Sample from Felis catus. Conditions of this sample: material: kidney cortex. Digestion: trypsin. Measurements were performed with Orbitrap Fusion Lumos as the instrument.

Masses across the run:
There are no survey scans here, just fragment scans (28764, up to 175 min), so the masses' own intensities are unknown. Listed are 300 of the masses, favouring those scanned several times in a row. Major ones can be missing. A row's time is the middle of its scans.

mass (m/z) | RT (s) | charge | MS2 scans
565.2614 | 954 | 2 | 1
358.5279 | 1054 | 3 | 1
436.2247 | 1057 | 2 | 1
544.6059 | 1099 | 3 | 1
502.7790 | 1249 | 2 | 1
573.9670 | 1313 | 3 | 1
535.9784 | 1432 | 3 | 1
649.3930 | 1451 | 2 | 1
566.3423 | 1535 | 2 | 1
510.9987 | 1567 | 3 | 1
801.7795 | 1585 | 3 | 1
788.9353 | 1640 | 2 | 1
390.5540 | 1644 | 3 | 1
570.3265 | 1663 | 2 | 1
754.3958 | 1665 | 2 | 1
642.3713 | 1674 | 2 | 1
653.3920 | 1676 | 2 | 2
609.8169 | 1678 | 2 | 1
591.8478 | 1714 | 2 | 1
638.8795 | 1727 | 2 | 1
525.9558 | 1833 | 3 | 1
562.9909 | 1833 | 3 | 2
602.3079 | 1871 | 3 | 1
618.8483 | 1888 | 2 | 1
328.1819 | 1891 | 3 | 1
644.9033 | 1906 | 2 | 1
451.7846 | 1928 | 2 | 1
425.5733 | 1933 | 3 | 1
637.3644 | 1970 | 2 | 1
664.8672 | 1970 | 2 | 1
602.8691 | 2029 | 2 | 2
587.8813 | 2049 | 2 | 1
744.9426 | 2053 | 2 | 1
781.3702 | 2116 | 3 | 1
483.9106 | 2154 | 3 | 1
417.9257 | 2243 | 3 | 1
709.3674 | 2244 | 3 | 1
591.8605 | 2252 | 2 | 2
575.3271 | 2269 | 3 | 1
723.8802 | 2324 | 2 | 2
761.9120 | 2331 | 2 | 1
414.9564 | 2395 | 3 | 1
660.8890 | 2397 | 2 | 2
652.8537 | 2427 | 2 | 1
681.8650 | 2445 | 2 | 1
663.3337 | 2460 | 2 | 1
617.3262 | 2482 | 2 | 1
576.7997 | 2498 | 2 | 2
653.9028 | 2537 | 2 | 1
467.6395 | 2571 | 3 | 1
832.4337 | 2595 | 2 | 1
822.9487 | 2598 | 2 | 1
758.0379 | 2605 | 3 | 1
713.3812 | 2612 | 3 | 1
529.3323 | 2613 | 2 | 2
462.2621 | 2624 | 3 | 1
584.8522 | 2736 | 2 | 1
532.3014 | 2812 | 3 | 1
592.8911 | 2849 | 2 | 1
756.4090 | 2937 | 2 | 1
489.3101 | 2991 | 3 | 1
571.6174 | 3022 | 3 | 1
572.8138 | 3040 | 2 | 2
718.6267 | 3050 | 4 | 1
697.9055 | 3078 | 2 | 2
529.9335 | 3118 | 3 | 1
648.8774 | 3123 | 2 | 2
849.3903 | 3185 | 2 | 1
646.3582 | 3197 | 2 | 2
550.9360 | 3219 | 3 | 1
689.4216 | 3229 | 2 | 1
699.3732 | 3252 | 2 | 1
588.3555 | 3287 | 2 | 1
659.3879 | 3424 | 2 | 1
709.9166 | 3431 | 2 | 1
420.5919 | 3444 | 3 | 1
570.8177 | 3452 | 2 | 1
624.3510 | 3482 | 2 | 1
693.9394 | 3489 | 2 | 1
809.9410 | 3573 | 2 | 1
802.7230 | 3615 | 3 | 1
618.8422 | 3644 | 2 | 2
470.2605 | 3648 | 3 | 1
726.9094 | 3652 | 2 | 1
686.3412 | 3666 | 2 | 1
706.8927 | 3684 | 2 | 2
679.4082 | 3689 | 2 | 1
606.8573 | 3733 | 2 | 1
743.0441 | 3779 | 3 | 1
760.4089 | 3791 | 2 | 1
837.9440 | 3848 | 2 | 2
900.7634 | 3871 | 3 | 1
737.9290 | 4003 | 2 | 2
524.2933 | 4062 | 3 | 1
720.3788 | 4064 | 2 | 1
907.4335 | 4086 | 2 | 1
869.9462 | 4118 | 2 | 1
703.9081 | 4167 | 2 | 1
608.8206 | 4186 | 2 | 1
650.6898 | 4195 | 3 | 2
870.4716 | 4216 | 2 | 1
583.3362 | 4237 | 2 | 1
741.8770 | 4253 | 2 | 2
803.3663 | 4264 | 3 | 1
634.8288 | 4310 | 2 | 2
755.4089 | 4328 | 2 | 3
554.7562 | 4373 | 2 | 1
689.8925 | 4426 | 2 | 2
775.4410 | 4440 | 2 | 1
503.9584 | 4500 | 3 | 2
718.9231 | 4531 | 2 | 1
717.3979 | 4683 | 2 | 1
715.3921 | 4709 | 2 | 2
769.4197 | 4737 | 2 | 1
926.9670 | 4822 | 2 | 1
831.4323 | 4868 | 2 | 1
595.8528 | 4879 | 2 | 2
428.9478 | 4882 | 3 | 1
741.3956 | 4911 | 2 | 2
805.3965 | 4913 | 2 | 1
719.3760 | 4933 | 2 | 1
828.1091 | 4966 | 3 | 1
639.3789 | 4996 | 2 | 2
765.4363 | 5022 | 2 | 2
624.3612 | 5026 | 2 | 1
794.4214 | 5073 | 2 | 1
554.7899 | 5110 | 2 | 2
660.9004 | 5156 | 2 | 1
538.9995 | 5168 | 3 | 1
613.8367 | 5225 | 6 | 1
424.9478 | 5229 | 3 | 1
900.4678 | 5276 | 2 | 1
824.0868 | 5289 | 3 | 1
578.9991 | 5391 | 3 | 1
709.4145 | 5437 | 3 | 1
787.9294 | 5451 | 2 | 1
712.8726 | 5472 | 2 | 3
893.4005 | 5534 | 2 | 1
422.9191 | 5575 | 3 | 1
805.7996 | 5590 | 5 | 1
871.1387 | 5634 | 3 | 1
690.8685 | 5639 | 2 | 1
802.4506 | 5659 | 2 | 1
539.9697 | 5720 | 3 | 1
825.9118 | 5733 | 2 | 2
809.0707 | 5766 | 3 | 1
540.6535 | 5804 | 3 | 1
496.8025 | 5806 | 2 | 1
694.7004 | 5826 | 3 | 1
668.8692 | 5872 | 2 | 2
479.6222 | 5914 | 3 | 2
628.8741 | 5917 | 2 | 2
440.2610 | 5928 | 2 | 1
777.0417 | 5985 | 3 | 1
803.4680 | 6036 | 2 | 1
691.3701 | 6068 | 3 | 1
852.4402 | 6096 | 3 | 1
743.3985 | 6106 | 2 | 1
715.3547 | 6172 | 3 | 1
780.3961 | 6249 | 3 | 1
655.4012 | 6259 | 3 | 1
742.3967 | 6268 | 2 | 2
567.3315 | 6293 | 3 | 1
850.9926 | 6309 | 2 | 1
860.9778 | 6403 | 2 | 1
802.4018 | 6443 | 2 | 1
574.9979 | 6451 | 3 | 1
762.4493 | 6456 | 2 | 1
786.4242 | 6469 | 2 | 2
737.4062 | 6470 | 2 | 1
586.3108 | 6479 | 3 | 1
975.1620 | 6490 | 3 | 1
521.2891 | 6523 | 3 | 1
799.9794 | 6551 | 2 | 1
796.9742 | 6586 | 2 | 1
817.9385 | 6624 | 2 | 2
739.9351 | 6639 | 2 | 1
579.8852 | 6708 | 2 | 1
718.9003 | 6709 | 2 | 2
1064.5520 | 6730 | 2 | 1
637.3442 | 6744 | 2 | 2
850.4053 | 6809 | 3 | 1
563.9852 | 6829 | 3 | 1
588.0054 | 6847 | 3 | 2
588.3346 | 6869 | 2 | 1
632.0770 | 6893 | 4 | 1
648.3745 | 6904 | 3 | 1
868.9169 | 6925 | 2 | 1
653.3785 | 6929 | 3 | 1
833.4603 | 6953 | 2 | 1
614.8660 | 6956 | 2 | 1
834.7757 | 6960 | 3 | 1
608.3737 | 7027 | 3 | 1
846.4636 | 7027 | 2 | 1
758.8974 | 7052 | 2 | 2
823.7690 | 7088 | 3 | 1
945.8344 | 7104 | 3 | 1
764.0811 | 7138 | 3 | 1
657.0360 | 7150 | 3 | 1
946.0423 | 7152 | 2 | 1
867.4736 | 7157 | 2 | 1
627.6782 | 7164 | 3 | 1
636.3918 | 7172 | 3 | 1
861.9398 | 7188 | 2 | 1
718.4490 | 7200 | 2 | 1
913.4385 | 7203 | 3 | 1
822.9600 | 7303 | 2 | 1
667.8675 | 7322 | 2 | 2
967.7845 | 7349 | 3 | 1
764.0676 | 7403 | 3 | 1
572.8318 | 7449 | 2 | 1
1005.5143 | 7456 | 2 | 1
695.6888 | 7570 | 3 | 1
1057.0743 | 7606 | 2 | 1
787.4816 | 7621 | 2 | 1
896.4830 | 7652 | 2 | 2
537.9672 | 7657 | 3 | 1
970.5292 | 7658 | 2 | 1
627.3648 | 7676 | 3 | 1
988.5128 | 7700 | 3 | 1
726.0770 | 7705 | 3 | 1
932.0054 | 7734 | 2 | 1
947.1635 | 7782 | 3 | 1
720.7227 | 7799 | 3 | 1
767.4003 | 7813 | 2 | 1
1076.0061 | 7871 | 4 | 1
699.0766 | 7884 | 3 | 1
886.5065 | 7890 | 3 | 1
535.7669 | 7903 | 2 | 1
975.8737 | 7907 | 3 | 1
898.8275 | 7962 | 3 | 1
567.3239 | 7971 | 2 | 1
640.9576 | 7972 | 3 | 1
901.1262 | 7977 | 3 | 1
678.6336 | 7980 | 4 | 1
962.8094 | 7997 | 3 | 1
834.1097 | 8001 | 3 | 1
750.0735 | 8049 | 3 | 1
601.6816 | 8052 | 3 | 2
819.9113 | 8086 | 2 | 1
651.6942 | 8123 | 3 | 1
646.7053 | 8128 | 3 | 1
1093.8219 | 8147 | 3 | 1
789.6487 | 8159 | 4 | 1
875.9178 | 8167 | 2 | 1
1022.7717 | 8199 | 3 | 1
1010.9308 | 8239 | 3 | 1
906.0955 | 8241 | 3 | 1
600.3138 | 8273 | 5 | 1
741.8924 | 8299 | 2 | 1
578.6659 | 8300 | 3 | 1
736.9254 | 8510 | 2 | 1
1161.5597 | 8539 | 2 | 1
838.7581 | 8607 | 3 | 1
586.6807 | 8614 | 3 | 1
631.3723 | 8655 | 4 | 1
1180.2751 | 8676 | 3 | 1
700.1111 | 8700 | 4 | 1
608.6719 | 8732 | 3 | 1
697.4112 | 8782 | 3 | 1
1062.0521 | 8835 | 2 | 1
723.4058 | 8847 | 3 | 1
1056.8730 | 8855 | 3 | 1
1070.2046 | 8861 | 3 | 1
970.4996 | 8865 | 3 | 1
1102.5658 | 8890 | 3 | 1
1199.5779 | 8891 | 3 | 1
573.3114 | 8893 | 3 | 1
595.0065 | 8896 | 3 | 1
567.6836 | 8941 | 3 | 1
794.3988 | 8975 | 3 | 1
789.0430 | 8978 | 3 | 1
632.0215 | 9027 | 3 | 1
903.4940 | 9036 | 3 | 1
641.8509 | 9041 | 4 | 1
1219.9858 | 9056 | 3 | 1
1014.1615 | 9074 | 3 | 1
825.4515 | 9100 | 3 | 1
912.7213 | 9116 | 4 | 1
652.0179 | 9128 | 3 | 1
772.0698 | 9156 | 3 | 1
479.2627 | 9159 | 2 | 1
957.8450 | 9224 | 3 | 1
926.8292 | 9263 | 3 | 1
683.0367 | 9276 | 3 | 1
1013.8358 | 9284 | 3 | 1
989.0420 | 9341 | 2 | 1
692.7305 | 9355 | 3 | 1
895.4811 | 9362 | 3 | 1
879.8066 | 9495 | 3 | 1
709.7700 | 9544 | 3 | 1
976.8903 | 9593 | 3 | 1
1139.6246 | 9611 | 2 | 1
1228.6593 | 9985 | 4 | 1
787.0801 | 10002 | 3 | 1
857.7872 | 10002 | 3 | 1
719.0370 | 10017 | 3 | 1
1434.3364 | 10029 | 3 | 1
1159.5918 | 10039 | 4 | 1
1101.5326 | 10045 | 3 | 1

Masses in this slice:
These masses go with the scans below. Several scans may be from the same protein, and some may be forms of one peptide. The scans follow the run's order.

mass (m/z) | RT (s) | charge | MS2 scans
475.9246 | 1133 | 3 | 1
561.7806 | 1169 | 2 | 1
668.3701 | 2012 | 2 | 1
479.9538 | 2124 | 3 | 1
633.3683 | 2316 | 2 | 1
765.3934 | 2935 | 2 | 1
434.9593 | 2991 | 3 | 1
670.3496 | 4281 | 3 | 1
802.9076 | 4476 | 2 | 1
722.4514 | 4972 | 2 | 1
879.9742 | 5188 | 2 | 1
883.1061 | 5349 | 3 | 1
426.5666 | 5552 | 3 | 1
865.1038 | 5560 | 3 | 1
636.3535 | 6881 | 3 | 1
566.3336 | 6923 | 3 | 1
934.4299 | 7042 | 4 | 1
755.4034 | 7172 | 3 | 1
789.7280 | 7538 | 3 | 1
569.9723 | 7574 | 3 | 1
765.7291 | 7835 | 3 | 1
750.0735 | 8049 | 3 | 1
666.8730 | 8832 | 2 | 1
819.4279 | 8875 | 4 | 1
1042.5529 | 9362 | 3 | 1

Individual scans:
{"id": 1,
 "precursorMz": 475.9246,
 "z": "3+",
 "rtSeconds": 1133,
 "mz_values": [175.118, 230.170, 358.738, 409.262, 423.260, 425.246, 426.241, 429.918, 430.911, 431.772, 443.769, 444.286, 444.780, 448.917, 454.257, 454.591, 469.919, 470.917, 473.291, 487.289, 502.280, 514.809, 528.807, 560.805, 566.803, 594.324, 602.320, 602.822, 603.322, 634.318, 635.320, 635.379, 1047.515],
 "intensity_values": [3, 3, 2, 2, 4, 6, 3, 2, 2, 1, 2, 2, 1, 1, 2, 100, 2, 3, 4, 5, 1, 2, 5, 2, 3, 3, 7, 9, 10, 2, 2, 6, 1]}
Peak assignments:
* 175.12 = y1 +R
* 358.74 = b2²⁺ +(tmt)-EK(tmt)
* 423.26 = b3²⁺ +E
* 487.29 = b4²⁺ +Q
* 560.81 = b5²⁺ +M(ox)
* 454.59 = prec-CH4SO³⁺
* 469.92 = prec-H2O³⁺
* 230.17 = intact tag
Possible peptides:
* (tmt)-EK(tmt)EQM(ox)MR (prob. 80%)
* (tmt)-EK(tmt)EQMM(ox)R (prob. 5%)
The doubt is over which residue is modified.
From: FERM domain-containing protein (EZR, A0ABI7YAT5)

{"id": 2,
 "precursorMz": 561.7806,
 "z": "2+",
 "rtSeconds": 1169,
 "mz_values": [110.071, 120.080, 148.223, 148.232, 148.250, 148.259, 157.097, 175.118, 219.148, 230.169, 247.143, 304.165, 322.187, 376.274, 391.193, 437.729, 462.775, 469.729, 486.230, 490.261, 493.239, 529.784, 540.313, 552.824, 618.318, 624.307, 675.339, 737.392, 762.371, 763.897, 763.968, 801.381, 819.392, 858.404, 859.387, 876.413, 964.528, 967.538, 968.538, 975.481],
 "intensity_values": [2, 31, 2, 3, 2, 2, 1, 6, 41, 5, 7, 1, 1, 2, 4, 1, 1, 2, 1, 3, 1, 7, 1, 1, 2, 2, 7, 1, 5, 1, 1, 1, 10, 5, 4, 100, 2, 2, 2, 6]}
Peak assignments: no assignments
Possible peptides: not identified

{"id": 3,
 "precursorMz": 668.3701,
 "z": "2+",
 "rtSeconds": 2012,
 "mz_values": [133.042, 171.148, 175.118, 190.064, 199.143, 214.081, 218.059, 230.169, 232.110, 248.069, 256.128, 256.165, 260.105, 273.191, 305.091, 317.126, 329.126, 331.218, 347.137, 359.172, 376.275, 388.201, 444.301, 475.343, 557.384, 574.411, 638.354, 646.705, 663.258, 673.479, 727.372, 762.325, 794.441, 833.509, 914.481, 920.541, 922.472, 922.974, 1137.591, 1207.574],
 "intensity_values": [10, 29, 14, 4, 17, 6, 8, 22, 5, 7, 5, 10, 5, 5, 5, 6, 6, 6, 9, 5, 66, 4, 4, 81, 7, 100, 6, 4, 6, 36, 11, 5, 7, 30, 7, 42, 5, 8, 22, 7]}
Peak assignments:
* 376.28 = y1 +K(tmt)
* 475.34 = y2 +V
* 574.41 = y3 +V
* 673.48 = y4 +V
* 833.51 = y5 +C(cam)
* 920.54 = y6 +S
* 1137.59 = y8 +GC(cam)
* 199.14 = b2 +VV
* 256.17 = b3 +G
* 663.26 = b6 +C(cam)SC(cam)
* 762.33 = b7 +V
* 557.38 = y3-NH3
* 171.15 = a2
* 190.06 = GC(cam)-CO internal
* 218.06 = GC(cam) internal
* 232.11 = C(cam)V-CO internal
* 248.07 = C(cam)S internal
* 260.11 = C(cam)V internal
* 305.09 = GC(cam)S internal
* 317.13 = VGC(cam) internal
* 329.13 = SC(cam)V-H2O internal
* 347.14 = SC(cam)V internal
* 359.17 = C(cam)VV internal
* 133.04 = imm. C(cam)
* 230.17 = intact tag
Possible peptides:
* VVGC(cam)SC(cam)VVVK(tmt) (prob. 99%)
From: 40S ribosomal protein S12 (RPS12, A0ABI7X6L4)

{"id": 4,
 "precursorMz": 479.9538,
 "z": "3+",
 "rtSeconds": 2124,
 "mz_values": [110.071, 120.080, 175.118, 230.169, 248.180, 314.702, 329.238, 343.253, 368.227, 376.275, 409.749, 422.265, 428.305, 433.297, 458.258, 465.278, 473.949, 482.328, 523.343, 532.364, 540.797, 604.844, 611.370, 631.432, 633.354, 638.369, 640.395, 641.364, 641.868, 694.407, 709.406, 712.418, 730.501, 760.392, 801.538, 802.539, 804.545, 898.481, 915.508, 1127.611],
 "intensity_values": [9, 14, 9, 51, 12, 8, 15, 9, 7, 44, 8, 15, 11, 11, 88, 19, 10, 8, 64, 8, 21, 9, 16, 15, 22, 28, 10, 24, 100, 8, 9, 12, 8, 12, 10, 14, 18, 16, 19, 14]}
Peak assignments:
* 376.28 = y1 +K(tmt)
* 523.34 = y2 +F
* 638.37 = y3 +D
* 709.41 = y4 +A
* 343.25 = b1 +(tmt)-I
* 314.70 = b3²⁺ +RE
* 915.51 = b6 +TAD
* 458.26 = b6²⁺
* 482.33 = b2-NH3
* 611.37 = b3-NH3
* 712.42 = b4-NH3
* 898.48 = b6-NH3
* 473.95 = prec-H2O³⁺
* 120.08 = imm. F
* 230.17 = intact tag
Possible peptides:
* (tmt)-IRETADFK(tmt) (prob. 99%)
From: Calponin-homology (CH) domain-containing protein (FLNB, A0ABI7YC43)

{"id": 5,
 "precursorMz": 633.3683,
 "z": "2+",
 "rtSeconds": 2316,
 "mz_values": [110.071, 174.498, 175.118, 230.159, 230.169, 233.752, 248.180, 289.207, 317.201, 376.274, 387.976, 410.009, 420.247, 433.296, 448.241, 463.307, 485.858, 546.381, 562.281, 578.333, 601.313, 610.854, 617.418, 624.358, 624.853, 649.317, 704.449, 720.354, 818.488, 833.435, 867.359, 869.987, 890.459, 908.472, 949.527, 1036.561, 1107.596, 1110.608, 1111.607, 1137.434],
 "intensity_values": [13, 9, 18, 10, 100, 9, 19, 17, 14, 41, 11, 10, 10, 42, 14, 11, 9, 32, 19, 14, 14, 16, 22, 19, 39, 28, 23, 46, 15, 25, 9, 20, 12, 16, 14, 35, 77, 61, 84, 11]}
Peak assignments:
* 376.27 = y1 +K(tmt)
* 433.30 = y2 +G
* 546.38 = y3 +L
* 617.42 = y4 +A
* 704.45 = y5 +S
* 818.49 = y6 +N
* 949.53 = y7 +M
* 317.20 = b1 +(tmt)-S
* 448.24 = b2 +M
* 562.28 = b3 +N
* 649.32 = b4 +S
* 720.35 = b5 +A
* 833.44 = b6 +L
* 890.46 = b7 +G
* 289.21 = a1
* 420.25 = a2
* 624.36 = prec-H2O²⁺
* 624.85 = prec-NH3²⁺
* 230.17 = intact tag
Possible peptides:
* (tmt)-SMNSALGK(tmt) (prob. 99%)
From: Aminoacyl tRNA synthase complex-interacting multifunctional protein 2 (AIMP2, A0ABI7WM67)

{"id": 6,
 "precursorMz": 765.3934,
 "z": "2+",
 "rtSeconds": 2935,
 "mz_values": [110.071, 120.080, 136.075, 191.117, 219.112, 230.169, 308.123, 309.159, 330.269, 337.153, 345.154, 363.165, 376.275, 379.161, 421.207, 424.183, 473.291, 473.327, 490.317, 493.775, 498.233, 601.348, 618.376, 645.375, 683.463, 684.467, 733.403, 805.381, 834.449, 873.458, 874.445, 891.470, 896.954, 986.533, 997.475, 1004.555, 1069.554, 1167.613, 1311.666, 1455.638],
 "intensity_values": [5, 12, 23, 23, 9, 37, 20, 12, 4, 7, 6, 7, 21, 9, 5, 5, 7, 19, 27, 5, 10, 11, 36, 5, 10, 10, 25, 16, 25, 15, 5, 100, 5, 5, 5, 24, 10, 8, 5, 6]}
Peak assignments:
* 376.28 = y1 +K(tmt)
* 490.32 = y2 +N
* 618.38 = y3 +Q
* 733.40 = y4 +D
* 834.45 = y5 +T
* 891.47 = y6 +G
* 1004.56 = y7 +L
* 1167.61 = y8 +Y
* 1311.67 = y10 +SG
* 219.11 = b2 +AF
* 363.17 = b4 +SG
* 473.29 = y2-NH3
* 601.35 = y3-NH3
* 873.46 = y6-H2O
* 874.45 = y6-NH3
* 493.78 = y7-H2O²⁺
* 345.15 = b4-H2O
* 191.12 = a2
* 308.12 = SGY internal
* 421.21 = SGYL internal
* 120.08 = imm. F
* 136.08 = imm. Y
* 230.17 = intact tag
Possible peptides:
* AFSGYLGTDQNK(tmt) (prob. 99%)
From: S-formylglutathione hydrolase (ESD, A0ABI7ZFB1)

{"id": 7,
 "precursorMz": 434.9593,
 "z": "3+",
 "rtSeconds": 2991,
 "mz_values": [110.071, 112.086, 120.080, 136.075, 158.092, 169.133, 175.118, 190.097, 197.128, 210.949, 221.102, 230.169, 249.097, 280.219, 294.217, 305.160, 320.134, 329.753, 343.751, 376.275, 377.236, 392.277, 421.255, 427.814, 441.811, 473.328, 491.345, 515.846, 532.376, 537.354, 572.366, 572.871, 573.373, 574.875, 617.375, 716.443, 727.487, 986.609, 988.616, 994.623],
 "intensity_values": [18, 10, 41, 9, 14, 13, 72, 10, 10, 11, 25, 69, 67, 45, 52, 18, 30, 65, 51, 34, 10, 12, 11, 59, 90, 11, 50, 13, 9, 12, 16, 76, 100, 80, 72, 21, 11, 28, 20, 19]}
Peak assignments:
* 175.12 = y1 +R
* 421.26 = y3 +VF
* 617.38 = y5 +PV
* 716.44 = y6 +V
* 294.22 = b1²⁺ +(tmt)-K(tmt)
* 343.75 = b2²⁺ +V
* 392.28 = b3²⁺ +P
* 441.81 = b4²⁺ +V
* 491.35 = b5²⁺ +V
* 158.09 = y1-NH3
* 305.16 = y2-NH3
* 112.09 = imm. R-NH3
* 120.08 = imm. F
* 230.17 = intact tag
Possible peptides:
* (tmt)-K(tmt)VPVVFR (prob. 99%)
From: S-formylglutathione hydrolase (ESD, A0ABI7ZFB1)

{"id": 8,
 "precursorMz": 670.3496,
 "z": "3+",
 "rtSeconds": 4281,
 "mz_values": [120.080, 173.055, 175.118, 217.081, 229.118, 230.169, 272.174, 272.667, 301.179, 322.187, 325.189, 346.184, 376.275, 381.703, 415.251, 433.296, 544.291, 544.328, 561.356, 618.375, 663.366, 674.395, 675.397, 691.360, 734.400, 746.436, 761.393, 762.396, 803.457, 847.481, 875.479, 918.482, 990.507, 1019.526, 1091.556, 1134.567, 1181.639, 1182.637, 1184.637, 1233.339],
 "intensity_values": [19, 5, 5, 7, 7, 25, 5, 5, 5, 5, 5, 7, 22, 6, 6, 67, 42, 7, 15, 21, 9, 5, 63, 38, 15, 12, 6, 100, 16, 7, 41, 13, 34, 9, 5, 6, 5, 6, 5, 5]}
Peak assignments:
* 376.28 = y1 +K(tmt)
* 433.30 = y2 +G
* 561.36 = y3 +Q
* 618.38 = y4 +G
* 675.40 = y5 +G
* 746.44 = y6 +A
* 803.46 = y7 +G
* 918.48 = y8 +N(deam)
* 1019.53 = y9 +T
* 415.25 = b2 +(tmt)-GQ
* 544.29 = b3 +E
* 691.36 = b4 +F
* 762.40 = b5 +A
* 875.48 = b6 +I
* 990.51 = b7 +D
* 1091.56 = b8 +T
* 544.33 = y3-NH3
* 272.67 = y3-NH3²⁺
* 301.18 = y4-NH3²⁺
* 663.37 = a4
* 734.40 = a5
* 847.48 = a6
* 173.06 = N(deam)G internal
* 217.08 = DT internal
* 229.12 = ID internal
* 120.08 = imm. F
* 230.17 = intact tag
Possible peptides:
* (tmt)-GQEFAIDTN(deam)GAGGQGK(tmt) (prob. 99%)
From: Calponin-homology (CH) domain-containing protein (FLNB, A0ABI7YC43)

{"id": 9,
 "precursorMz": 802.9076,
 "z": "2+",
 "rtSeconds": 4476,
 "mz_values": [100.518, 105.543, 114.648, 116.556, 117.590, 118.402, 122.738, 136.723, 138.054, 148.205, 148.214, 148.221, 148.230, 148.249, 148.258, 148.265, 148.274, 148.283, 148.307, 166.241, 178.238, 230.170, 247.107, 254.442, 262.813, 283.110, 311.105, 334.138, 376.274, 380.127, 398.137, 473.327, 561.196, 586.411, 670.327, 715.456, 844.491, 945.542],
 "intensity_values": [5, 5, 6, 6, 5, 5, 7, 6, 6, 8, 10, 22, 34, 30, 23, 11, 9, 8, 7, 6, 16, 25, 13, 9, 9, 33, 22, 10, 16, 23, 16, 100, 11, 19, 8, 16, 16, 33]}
Peak assignments:
* 376.27 = y1 +K(tmt)
* 473.33 = y2 +P
* 586.41 = y3 +L
* 715.46 = y4 +E
* 844.49 = y5 +E
* 945.54 = y6 +T
* 311.11 = b2 +M(ox)Y
* 398.14 = b3 +S
* 561.20 = b4 +Y
* 247.11 = b2-CH4SO
* 334.14 = b3-CH4SO
* 380.13 = b3-H2O
* 283.11 = a2
* 230.17 = intact tag
Possible peptides:
* M(ox)YSYVTEELPK(tmt) (prob. 99%)
From: S-formylglutathione hydrolase (ESD, A0ABI7ZFB1)

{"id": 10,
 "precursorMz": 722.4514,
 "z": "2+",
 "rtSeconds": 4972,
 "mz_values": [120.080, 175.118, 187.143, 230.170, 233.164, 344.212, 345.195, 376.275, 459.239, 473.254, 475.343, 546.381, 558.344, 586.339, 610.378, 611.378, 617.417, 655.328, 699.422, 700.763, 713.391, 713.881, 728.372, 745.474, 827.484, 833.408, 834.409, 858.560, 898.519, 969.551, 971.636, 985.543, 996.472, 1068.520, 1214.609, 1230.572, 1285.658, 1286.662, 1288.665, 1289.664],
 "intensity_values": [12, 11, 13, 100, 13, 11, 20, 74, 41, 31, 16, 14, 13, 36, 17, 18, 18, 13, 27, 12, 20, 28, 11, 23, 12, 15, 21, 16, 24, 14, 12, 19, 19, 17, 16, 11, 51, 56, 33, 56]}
Peak assignments:
* 376.28 = y1 +K(tmt)
* 475.34 = y2 +V
* 546.38 = y3 +A
* 617.42 = y4 +A
* 745.47 = y5 +Q
* 858.56 = y6 +I
* 971.64 = y7 +L
* 345.20 = b1 +(tmt)-D
* 473.25 = b2 +Q
* 586.34 = b3 +L
* 699.42 = b4 +I
* 827.48 = b5 +Q
* 898.52 = b6 +A
* 969.55 = b7 +A
* 558.34 = a3
* 230.17 = intact tag
Possible peptides:
* (tmt)-DQLIQAAVK(tmt) (prob. 99%)
From: ATP synthase mitochondrial F1 complex assembly factor 2 (ATPAF2, A0ABI8ADU1)

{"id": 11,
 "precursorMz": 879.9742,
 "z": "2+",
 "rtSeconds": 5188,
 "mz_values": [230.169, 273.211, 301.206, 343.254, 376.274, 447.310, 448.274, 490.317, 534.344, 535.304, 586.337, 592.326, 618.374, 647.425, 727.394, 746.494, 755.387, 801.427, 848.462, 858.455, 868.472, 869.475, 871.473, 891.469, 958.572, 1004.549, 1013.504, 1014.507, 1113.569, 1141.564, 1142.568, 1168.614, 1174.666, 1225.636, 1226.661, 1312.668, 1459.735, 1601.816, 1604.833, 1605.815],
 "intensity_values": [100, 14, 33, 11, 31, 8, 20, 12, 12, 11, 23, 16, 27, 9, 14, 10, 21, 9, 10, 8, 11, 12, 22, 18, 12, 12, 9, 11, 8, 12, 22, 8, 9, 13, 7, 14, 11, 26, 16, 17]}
Compared with scan 6, the neutral mass is about 229.16 Da heavier. Shared peaks include that scan's y1, y2, y3, y6 and y7. Shifted by that mass: scan 6's b2 to 448.27, b4 to 592.33.
Peak assignments:
* 376.27 = y1 +K(tmt)
* 490.32 = y2 +N
* 618.37 = y3 +Q
* 891.47 = y6 +GTD
* 1004.55 = y7 +L
* 301.21 = b1 +(tmt)-A
* 448.27 = b2 +F
* 535.30 = b3 +S
* 592.33 = b4 +G
* 755.39 = b5 +Y
* 868.47 = b6 +L
* 1141.56 = b9 +GTD
* 273.21 = a1
* 727.39 = a5
* 1113.57 = a9
* 230.17 = intact tag
* 869.48 = b6 13C
Possible peptides:
* (tmt)-AFSGYLGTDQNK(tmt) (prob. 99%)
From: S-formylglutathione hydrolase (ESD, A0ABI7ZFB1)

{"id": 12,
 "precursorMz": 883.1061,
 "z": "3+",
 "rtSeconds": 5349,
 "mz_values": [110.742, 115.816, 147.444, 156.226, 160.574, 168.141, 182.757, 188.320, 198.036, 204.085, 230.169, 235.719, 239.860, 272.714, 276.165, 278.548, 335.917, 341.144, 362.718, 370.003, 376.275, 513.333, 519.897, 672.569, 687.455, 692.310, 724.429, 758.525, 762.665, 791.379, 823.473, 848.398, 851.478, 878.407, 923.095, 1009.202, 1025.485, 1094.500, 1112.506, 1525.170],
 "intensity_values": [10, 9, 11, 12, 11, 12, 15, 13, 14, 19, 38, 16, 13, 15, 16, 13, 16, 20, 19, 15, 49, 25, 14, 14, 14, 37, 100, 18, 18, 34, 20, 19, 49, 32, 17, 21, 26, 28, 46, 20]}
Peak assignments:
* 376.28 = y1 +K(tmt)
* 513.33 = y2 +H
* 724.43 = y4 +PN
* 362.72 = y4²⁺
* 692.31 = b4
* 791.38 = b5 +V
* 878.41 = b6 +S
* 1025.49 = b7 +F
* 1112.51 = b8 +S
* 1094.50 = b8-H2O
* 341.14 = PQD internal
* 230.17 = intact tag
Possible peptides:
* (tmt)-MSEDVSFSPQDETQIPNHK(tmt) (prob. 90%)
From: Pleckstrin homology domain containing A5 (PLEKHA5, A0ABI7Y2F1)

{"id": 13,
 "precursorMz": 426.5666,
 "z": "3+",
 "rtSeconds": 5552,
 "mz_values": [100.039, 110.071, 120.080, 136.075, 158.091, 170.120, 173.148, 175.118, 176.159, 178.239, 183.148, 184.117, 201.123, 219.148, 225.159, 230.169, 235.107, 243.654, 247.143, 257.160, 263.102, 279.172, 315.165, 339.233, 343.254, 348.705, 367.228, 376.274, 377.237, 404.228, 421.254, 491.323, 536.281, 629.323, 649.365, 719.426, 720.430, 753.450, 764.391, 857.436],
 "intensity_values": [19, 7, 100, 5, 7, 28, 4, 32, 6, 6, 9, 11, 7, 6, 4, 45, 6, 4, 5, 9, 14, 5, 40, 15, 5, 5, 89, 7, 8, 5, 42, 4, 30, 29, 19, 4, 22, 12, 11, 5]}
Peak assignments:
* 175.12 = y1 +R
* 421.25 = y3 +FV
* 536.28 = y4 +D
* 649.37 = y5 +L
* 764.39 = y6 +D
* 367.23 = b1 +(tmt)-H
* 184.12 = b1²⁺
* 629.32 = b3 +FD
* 315.17 = b3²⁺
* 857.44 = b5 +LD
* 158.09 = y1-NH3
* 257.16 = y2-NH3
* 404.23 = y3-NH3
* 339.23 = a1
* 219.15 = FV-CO internal
* 235.11 = FD-CO internal
* 247.14 = FV internal
* 263.10 = FD internal
* 110.07 = imm. H
* 120.08 = imm. F
* 230.17 = intact tag
Possible peptides:
* (tmt)-HFDLDFVR (prob. 99%)
From: N-acylethanolamine-hydrolyzing acid amidase (NAAA, A0ABI7X3P4)

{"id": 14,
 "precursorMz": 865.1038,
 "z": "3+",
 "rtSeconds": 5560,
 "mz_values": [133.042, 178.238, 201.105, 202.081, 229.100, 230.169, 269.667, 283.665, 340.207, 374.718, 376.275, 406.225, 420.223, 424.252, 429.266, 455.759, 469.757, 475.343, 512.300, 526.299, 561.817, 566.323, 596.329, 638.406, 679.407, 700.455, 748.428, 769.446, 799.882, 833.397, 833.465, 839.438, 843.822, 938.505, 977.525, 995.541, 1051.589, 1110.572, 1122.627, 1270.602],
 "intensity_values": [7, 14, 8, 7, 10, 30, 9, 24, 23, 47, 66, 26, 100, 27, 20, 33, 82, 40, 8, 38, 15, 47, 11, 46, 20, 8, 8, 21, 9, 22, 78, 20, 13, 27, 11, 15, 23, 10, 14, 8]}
Peak assignments:
* 376.28 = y1 +K(tmt)
* 475.34 = y2 +V
* 638.41 = y3 +Y
* 769.45 = y4 +M
* 995.54 = y6 +EP
* 1110.57 = y7 +D
* 1270.60 = y8 +C(cam)
* 429.27 = b2 +(tmt)-QA
* 566.32 = b3 +H
* 283.67 = b3²⁺
* 679.41 = b4 +L
* 340.21 = b4²⁺
* 839.44 = b5 +C(cam)
* 420.22 = b5²⁺
* 938.51 = b6 +V
* 469.76 = b6²⁺
* 1051.59 = b7 +L
* 526.30 = b7²⁺
* 1122.63 = b8 +A
* 561.82 = b8²⁺
* 799.88 = b12²⁺
* 977.53 = y6-H2O
* 596.33 = b9-H2O²⁺
* 201.11 = PM-CO internal
* 202.08 = SN internal
* 229.10 = PM internal
* 133.04 = imm. C(cam)
* 230.17 = intact tag
Possible peptides:
* (tmt)-QAHLC(cam)VLASNC(cam)DEPMYVK(tmt) (prob. 99%)
From: 40S ribosomal protein S12 (RPS12, A0ABI7X6L4)

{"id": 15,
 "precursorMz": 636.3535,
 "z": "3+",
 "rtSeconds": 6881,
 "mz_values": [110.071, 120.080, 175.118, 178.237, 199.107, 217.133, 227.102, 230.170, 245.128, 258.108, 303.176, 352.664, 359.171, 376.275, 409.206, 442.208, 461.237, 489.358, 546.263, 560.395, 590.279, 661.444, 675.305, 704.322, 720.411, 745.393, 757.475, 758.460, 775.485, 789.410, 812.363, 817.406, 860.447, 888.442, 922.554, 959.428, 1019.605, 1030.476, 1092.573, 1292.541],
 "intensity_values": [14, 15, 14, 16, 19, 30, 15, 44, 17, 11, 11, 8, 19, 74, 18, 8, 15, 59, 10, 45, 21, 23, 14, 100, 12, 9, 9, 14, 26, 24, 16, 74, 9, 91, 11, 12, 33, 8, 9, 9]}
Peak assignments:
* 376.28 = y1 +K(tmt)
* 489.36 = y2 +L
* 560.40 = y3 +A
* 661.44 = y4 +T
* 775.49 = y5 +N
* 922.55 = y6 +F
* 1019.61 = y7 +P
* 461.24 = b2 +(tmt)-AC(cam)
* 590.28 = b3 +E
* 704.32 = b4 +N
* 817.41 = b5 +L
* 888.44 = b6 +A
* 757.48 = y5-H2O
* 758.46 = y5-NH3
* 789.41 = a5
* 860.45 = a6
* 217.13 = PF-CO internal
* 245.13 = PF internal
* 359.17 = PFN internal
* 120.08 = imm. F
* 230.17 = intact tag
Possible peptides:
* (tmt)-AC(cam)ENLAPFNTALK(tmt) (prob. 99%)
From: Aminoacyl tRNA synthase complex-interacting multifunctional protein 2 (AIMP2, A0ABI7WM67)

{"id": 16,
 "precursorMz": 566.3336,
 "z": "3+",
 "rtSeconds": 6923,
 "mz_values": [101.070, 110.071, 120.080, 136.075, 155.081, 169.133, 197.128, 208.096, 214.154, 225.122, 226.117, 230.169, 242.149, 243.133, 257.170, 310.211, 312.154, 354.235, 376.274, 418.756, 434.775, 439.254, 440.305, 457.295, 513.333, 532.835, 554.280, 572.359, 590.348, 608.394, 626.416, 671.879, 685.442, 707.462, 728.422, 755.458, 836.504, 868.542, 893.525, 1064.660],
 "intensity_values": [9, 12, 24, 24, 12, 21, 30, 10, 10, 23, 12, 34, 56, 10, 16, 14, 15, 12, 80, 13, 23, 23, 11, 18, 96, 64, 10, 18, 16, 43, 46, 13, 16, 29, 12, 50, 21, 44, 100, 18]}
Peak assignments:
* 376.27 = y1 +K(tmt)
* 513.33 = y2 +H
* 257.17 = y2²⁺
* 626.42 = y3 +I
* 755.46 = y4 +E
* 868.54 = y5 +L
* 434.78 = y5²⁺
* 1064.66 = y7 +PV
* 532.84 = y7²⁺
* 590.35 = y8²⁺ +D
* 671.88 = y9²⁺ +Y
* 728.42 = y10²⁺ +L
* 242.15 = b2 +IQ
* 225.12 = b2-NH3
* 214.15 = a2
* 169.13 = PV-CO internal
* 197.13 = PV internal
* 243.13 = LE internal
* 310.21 = PVL internal
* 312.15 = DPV internal
* 439.25 = PVLE internal
* 101.07 = imm. Q
* 110.07 = imm. H
* 136.08 = imm. Y
* 230.17 = intact tag
Possible peptides:
* IQLYDPVLEIHK(tmt) (prob. 99%)
From: Lipopolysaccharide-binding protein (LBP, A0ABI8A2Q5)

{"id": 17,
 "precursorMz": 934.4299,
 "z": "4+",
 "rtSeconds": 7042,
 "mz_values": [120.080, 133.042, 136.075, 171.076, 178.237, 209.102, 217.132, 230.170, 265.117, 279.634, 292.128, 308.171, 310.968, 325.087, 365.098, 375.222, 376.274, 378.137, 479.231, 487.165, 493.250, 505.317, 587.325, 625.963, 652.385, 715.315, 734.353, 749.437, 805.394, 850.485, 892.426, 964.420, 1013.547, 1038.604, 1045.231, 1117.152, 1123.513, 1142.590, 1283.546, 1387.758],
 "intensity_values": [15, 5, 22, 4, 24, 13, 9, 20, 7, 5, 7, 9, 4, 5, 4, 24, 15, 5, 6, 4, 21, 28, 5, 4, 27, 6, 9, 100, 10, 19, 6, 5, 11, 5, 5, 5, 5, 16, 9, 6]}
Peak assignments:
* 376.27 = y1 +K(tmt)
* 505.32 = y2 +E
* 652.39 = y3 +F
* 749.44 = y4 +P
* 375.22 = y4²⁺
* 850.49 = y5 +T
* 1013.55 = y6 +Y
* 1142.59 = y7 +E
* 209.10 = b2 +AH
* 308.17 = b3 +V
* 493.25 = b5 +AN
* 734.35 = b8 +PSG
* 805.39 = b9 +A
* 892.43 = b10 +S
* 715.32 = b14²⁺
* 265.12 = TY internal
* 292.13 = YQ internal
* 120.08 = imm. F
* 133.04 = imm. C(cam)
* 136.08 = imm. Y
* 230.17 = intact tag
Possible peptides:
* AHVANPSGASTEC(cam)FVTDNADGTYQVEYTPFEK(tmt) (prob. 90%)
From: Calponin-homology (CH) domain-containing protein (FLNB, A0ABI7YC43)

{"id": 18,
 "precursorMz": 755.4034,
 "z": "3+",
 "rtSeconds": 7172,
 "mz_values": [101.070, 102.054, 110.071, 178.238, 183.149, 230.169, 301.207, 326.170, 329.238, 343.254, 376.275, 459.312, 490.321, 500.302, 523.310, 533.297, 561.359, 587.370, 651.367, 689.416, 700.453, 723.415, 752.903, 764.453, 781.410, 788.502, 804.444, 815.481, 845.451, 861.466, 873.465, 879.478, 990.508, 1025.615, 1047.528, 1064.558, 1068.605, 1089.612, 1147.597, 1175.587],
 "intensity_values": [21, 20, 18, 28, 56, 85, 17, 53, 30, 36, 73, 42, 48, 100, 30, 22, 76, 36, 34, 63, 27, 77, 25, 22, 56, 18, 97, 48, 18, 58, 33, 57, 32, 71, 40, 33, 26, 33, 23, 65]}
Peak assignments:
* 376.28 = y1 +K(tmt)
* 523.31 = y2 +M(ox)
* 651.37 = y3 +Q
* 764.45 = y4 +I
* 879.48 = y5 +D
* 1089.61 = y7 +PI
* 343.25 = b1 +(tmt)-I
* 490.32 = b2 +F
* 561.36 = b3 +A
* 689.42 = b4 +Q
* 804.44 = b5 +D
* 861.47 = b6 +G
* 990.51 = b7 +E
* 1047.53 = b8 +G
* 1175.59 = b9 +Q
* 459.31 = y2-CH4SO
* 587.37 = y3-CH4SO
* 700.45 = y4-CH4SO
* 815.48 = y5-CH4SO
* 1025.62 = y7-CH4SO
* 1147.60 = a9
* 326.17 = PID internal
* 101.07 = imm. Q
* 102.05 = imm. E
* 230.17 = intact tag
Possible peptides:
* (tmt)-IFAQDGEGQPIDIQM(ox)K(tmt) (prob. 99%)
From: Calponin-homology (CH) domain-containing protein (FLNB, A0ABI7YC43)

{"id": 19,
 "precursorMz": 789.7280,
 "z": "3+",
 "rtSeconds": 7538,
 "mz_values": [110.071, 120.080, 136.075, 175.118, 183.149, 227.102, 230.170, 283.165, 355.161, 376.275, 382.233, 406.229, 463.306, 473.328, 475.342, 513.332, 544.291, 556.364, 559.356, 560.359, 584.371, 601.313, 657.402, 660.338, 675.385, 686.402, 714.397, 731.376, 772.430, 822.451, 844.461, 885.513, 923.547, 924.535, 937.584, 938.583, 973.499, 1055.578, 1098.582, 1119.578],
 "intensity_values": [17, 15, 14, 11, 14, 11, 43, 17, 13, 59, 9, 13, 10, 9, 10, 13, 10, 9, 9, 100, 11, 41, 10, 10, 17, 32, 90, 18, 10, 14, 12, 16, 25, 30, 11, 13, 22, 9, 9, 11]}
Peak assignments:
* 376.28 = y1 +K(tmt)
* 463.31 = y2 +S
* 560.36 = y3 +P
* 675.39 = y4 +D
* 822.45 = y5 +F
* 544.29 = b3 +(tmt)-EAN
* 601.31 = b4 +G
* 714.40 = b5 +L
* 924.54 = b7 +PI
* 1055.58 = b8 +M
* 686.40 = a5
* 120.08 = imm. F
* 230.17 = intact tag
Possible peptides:
* (tmt)-EANGLPIMESNC(cam)FDPSK(tmt) (prob. 99%)
From: NADH dehydrogenase [ubiquinone] 1 beta subcomplex subunit 11, mitochondrial (NDUFB11, A0ABI7W8C7)

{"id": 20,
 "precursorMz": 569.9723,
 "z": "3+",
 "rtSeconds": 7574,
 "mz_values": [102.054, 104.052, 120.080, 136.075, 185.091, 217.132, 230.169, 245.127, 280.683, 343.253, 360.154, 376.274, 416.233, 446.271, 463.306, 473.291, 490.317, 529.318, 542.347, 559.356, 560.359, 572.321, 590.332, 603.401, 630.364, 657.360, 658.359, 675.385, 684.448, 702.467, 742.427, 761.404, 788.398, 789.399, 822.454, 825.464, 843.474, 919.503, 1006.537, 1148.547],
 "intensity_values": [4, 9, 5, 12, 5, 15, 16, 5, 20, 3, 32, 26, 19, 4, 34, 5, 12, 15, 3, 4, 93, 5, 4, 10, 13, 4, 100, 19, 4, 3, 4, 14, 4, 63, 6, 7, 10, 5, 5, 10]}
Peak assignments:
* 376.27 = y1 +K(tmt)
* 463.31 = y2 +S
* 560.36 = y3 +P
* 280.68 = y3²⁺
* 675.39 = y4 +D
* 822.45 = y5 +F
* 919.50 = y6 +P
* 416.23 = b2 +(tmt)-AD
* 529.32 = b3 +I
* 658.36 = b4 +E
* 789.40 = b5 +M
* 1148.55 = b8 +PFD
* 542.35 = y3-H2O
* 630.36 = a4
* 761.40 = a5
* 185.09 = PS internal
* 217.13 = PF-CO internal
* 245.13 = PF internal
* 360.15 = PFD internal
* 102.05 = imm. E
* 104.05 = imm. M
* 120.08 = imm. F
* 230.17 = intact tag
Possible peptides:
* (tmt)-ADIEMPFDPSK(tmt) (prob. 99%)
From: Calponin-homology (CH) domain-containing protein (FLNB, A0ABI7YC43)
Apparently also in the isolation window: (tmt)-LGGDLGTYVINK(tmt) (3+, m/z 570.01): y2 490.32, b4 572.32, y3 603.40, y4 702.47, b6 742.43, b7 843.47, b8 1006.54

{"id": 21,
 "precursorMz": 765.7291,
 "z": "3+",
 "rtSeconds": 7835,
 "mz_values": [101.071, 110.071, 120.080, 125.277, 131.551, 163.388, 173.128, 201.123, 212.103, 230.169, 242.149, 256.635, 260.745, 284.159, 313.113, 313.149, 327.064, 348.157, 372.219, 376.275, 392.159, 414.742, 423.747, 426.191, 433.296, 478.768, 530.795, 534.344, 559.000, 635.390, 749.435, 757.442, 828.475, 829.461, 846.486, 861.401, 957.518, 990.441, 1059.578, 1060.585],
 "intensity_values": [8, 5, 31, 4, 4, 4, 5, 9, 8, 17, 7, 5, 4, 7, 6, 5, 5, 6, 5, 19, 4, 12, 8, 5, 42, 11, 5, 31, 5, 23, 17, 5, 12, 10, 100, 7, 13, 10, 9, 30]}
Peak assignments:
* 376.28 = y1 +K(tmt)
* 433.30 = y2 +G
* 534.34 = y3 +T
* 635.39 = y4 +T
* 749.44 = y5 +N
* 846.49 = y6 +P
* 423.75 = y6²⁺
* 201.12 = b2 +VT
* 861.40 = b8
* 990.44 = b9 +E
* 828.48 = y6-H2O
* 829.46 = y6-NH3
* 414.74 = y6-H2O²⁺
* 957.52 = y7-NH3
* 478.77 = y7-H2O²⁺
* 284.16 = b3-H2O
* 173.13 = a2
* 212.10 = PN internal
* 242.15 = IQ internal
* 313.15 = PNT internal
* 348.16 = EFA internal
* 101.07 = imm. Q
* 120.08 = imm. F
* 230.17 = intact tag
Possible peptides:
* VTTMDAELEFAIQPNTTGK(tmt) (prob. 99%)
From: FERM domain-containing protein (EZR, A0ABI7YAT5)

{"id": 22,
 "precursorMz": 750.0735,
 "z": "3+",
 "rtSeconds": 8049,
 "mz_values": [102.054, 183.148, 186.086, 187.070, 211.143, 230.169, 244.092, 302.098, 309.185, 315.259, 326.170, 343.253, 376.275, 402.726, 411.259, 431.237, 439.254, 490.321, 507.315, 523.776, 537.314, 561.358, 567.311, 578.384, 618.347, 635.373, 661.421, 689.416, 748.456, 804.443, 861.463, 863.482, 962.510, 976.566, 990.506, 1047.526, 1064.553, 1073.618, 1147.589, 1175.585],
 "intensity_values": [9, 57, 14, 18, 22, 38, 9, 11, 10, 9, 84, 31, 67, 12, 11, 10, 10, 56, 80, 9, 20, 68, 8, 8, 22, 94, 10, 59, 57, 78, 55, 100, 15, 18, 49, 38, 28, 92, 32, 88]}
Relative to scan 18, the neutral mass is about 15.99 Da lighter. Recurring here: scan 18's b3, b4, b5, b6, b7, b8, b9 and y1. Moved by the same mass: scan 18's y2 to 507.32, y3 to 635.37, y4 to 748.46, y5 to 863.48, y7 to 1073.62.
Peak assignments:
* 376.28 = y1 +K(tmt)
* 507.32 = y2 +M
* 635.37 = y3 +Q
* 748.46 = y4 +I
* 863.48 = y5 +D
* 976.57 = y6 +I
* 1073.62 = y7 +P
* 537.31 = y7²⁺
* 343.25 = b1 +(tmt)-I
* 490.32 = b2 +F
* 561.36 = b3 +A
* 689.42 = b4 +Q
* 804.44 = b5 +D
* 861.46 = b6 +G
* 990.51 = b7 +E
* 1047.53 = b8 +G
* 1175.59 = b9 +Q
* 618.35 = y3-NH3
* 315.26 = a1
* 661.42 = a4
* 962.51 = a7
* 1147.59 = a9
* 183.15 = PI-CO internal
* 186.09 = GQ internal
* 187.07 = GE internal
* 211.14 = PI internal
* 244.09 = QD internal
* 302.10 = DGE internal
* 326.17 = PID internal
* 439.25 = PIDI internal
* 567.31 = PIDIQ internal
* 102.05 = imm. E
* 230.17 = intact tag
Possible peptides:
* (tmt)-IFAQDGEGQPIDIQMK(tmt) (prob. 99%)
From: Calponin-homology (CH) domain-containing protein (FLNB, A0ABI7YC43)

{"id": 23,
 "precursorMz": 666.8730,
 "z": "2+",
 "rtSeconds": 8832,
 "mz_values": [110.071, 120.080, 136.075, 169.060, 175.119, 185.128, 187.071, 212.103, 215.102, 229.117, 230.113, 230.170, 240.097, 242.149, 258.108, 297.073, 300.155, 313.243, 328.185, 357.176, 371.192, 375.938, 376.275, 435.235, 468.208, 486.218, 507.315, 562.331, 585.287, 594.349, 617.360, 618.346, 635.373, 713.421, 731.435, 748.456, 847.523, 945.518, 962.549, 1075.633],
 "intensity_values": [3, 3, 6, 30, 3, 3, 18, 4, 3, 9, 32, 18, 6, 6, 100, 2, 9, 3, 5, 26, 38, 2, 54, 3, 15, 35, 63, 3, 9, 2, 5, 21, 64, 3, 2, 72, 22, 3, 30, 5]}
Peak assignments:
* 376.28 = y1 +K(tmt)
* 507.32 = y2 +M
* 635.37 = y3 +Q
* 748.46 = y4 +L
* 847.52 = y5 +V
* 962.55 = y6 +D
* 1075.63 = y7 +L
* 187.07 = b2 +(ac)-SG
* 258.11 = b3 +A
* 371.19 = b4 +L
* 486.22 = b5 +D
* 585.29 = b6 +V
* 617.36 = y3-H2O
* 618.35 = y3-NH3
* 731.44 = y4-NH3
* 945.52 = y6-NH3
* 169.06 = b2-H2O
* 240.10 = b3-H2O
* 468.21 = b5-H2O
* 230.11 = a3
* 185.13 = AL internal
* 215.10 = DV internal
* 229.12 = LD internal
* 242.15 = LQ internal
* 300.16 = ALD internal
* 328.19 = LDV internal
* 357.18 = GALD internal
* 230.17 = intact tag
Possible peptides:
* (ac)-SGALDVLQMK(tmt) (prob. 99%)
From: Small ribosomal subunit protein uS2 (RPSA, A0ABI7WWY9)

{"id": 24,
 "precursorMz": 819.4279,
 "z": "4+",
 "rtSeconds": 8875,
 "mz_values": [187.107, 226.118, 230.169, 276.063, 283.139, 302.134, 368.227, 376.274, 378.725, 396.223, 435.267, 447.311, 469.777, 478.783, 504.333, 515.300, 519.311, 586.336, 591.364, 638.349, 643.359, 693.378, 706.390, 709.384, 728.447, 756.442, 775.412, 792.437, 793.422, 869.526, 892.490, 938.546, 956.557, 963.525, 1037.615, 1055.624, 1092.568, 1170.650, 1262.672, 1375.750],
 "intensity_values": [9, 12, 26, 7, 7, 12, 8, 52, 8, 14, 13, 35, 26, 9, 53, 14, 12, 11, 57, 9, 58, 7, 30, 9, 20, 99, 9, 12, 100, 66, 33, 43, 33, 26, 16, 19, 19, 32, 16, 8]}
Peak assignments:
* 376.27 = y1 +K(tmt)
* 447.31 = y2 +A
* 504.33 = y3 +G
* 591.36 = y4 +S
* 706.39 = y5 +D
* 793.42 = y6 +S
* 892.49 = y7 +V
* 963.53 = y8 +A
* 1092.57 = y9 +E
* 1262.67 = y11 +GL
* 1375.75 = y12 +L
* 515.30 = b3 +(tmt)-VGE
* 586.34 = b4 +A
* 643.36 = b5 +G
* 756.44 = b6 +L
* 869.53 = b7 +L
* 956.56 = b8 +S
* 1055.62 = b9 +V
* 1170.65 = b10 +D
* 775.41 = y6-H2O
* 938.55 = b8-H2O
* 1037.62 = b9-H2O
* 728.45 = a6
* 187.11 = SV internal
* 226.12 = AGP internal
* 276.06 = DC(cam) internal
* 283.14 = AGPG internal
* 302.13 = SVD internal
* 396.22 = PGALG internal
* 230.17 = intact tag
Possible peptides:
* (tmt)-VGEAGLLSVDC(cam)SEAGPGALGLEAVSDSGAK(tmt) (prob. 99%)
From: Calponin-homology (CH) domain-containing protein (FLNB, A0ABI7YC43)

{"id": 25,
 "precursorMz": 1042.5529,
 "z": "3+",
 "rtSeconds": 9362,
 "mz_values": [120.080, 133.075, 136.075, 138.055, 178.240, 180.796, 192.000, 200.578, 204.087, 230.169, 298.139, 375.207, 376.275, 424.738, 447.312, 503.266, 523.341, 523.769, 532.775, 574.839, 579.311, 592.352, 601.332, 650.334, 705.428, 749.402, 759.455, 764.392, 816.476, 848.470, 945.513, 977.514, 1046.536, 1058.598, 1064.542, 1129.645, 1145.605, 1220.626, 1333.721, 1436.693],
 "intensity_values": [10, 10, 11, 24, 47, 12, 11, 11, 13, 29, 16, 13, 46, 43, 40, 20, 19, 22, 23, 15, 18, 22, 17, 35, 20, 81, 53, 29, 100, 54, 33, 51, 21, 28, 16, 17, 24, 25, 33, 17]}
Peak assignments:
* 376.28 = y1 +K(tmt)
* 447.31 = y2 +A
* 759.46 = y5 +PSQ
* 816.48 = y6 +G
* 945.51 = y7 +E
* 1058.60 = y8 +I
* 1129.65 = y9 +A
* 1333.72 = y11 +GF
* 503.27 = b3 +(tmt)-SAD
* 650.33 = b4 +F
* 749.40 = b5 +V
* 848.47 = b6 +V
* 977.51 = b7 +E
* 1064.54 = b8 +S
* 1220.63 = b10 +VG
* 1046.54 = b8-H2O
* 1145.61 = b9-H2O
* 120.08 = imm. F
* 230.17 = intact tag
Possible peptides:
* (tmt)-SADFVVESVGSEVGSLGFAIEGPSQAK(tmt) (prob. 99%)
From: Calponin-homology (CH) domain-containing protein (FLNB, A0ABI7YC43)

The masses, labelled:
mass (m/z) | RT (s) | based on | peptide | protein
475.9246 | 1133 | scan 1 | (tmt)-EK(tmt)EQM(ox)MR (site uncertain) | EZR
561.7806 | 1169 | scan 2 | unknown | -
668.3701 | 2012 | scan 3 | VVGC(cam)SC(cam)VVVK(tmt) | RPS12
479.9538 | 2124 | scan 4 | (tmt)-IRETADFK(tmt) | FLNB
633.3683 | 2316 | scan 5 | (tmt)-SMNSALGK(tmt) | AIMP2
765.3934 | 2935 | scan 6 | AFSGYLGTDQNK(tmt) | ESD
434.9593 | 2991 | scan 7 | (tmt)-K(tmt)VPVVFR | ESD
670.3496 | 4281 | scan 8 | (tmt)-GQEFAIDTN(deam)GAGGQGK(tmt) | FLNB
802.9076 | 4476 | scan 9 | M(ox)YSYVTEELPK(tmt) | ESD
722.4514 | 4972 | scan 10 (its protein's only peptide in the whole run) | (tmt)-DQLIQAAVK(tmt) | ATPAF2 (rests on one peptide)
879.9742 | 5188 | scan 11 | (tmt)-AFSGYLGTDQNK(tmt) | ESD
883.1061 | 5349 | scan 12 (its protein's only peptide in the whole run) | (tmt)-MSEDVSFSPQDETQIPNHK(tmt) | PLEKHA5 (rests on one peptide)
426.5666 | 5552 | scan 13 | (tmt)-HFDLDFVR | NAAA
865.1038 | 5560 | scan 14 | (tmt)-QAHLC(cam)VLASNC(cam)DEPMYVK(tmt) | RPS12
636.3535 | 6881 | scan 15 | (tmt)-AC(cam)ENLAPFNTALK(tmt) | AIMP2
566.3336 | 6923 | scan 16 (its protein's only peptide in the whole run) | IQLYDPVLEIHK(tmt) | LBP (rests on one peptide)
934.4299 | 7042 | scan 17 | AHVANPSGASTEC(cam)FVTDNADGTYQVEYTPFEK(tmt) | FLNB
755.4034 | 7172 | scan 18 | (tmt)-IFAQDGEGQPIDIQM(ox)K(tmt) | FLNB
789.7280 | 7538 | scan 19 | (tmt)-EANGLPIMESNC(cam)FDPSK(tmt) | NDUFB11
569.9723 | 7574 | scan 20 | (tmt)-ADIEMPFDPSK(tmt) | FLNB
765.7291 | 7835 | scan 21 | VTTMDAELEFAIQPNTTGK(tmt) | EZR
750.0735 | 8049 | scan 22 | (tmt)-IFAQDGEGQPIDIQMK(tmt) | FLNB
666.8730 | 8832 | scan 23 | (ac)-SGALDVLQMK(tmt) | RPSA
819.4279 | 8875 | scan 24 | (tmt)-VGEAGLLSVDC(cam)SEAGPGALGLEAVSDSGAK(tmt) | FLNB
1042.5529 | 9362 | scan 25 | (tmt)-SADFVVESVGSEVGSLGFAIEGPSQAK(tmt) | FLNB

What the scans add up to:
- Scans 1 and 21: 2 peptides of FERM domain-containing protein (EZR, A0ABI7YAT5). These scans cover residues 9-27 and 336-342 of its 586 residues.
- Scans 3 and 14: 2 peptides of 40S ribosomal protein S12 (RPS12, A0ABI7X6L4). These scans cover residues 51-68 and 108-117 of its 137 residues.
- Scans 4, 8, 17, 18, 20, 22, 24 and 25: 7 peptides of Calponin-homology (CH) domain-containing protein (FLNB, A0ABI7YC43). These scans cover residues 469-476, 567-593, 682-697, 961-976, 1125-1135, 1148-1177 and 1268-1299 of its 2633 residues.
- Scans 5 and 15: 2 peptides of Aminoacyl tRNA synthase complex-interacting multifunctional protein 2 (AIMP2, A0ABI7WM67). These scans cover residues 258-265 and 305-317 of its 320 residues.
- Scans 6, 7, 9 and 11: 3 peptides of S-formylglutathione hydrolase (ESD, A0ABI7ZFB1). These scans cover residues 120-130, 187-198 and 247-253 of its 282 residues.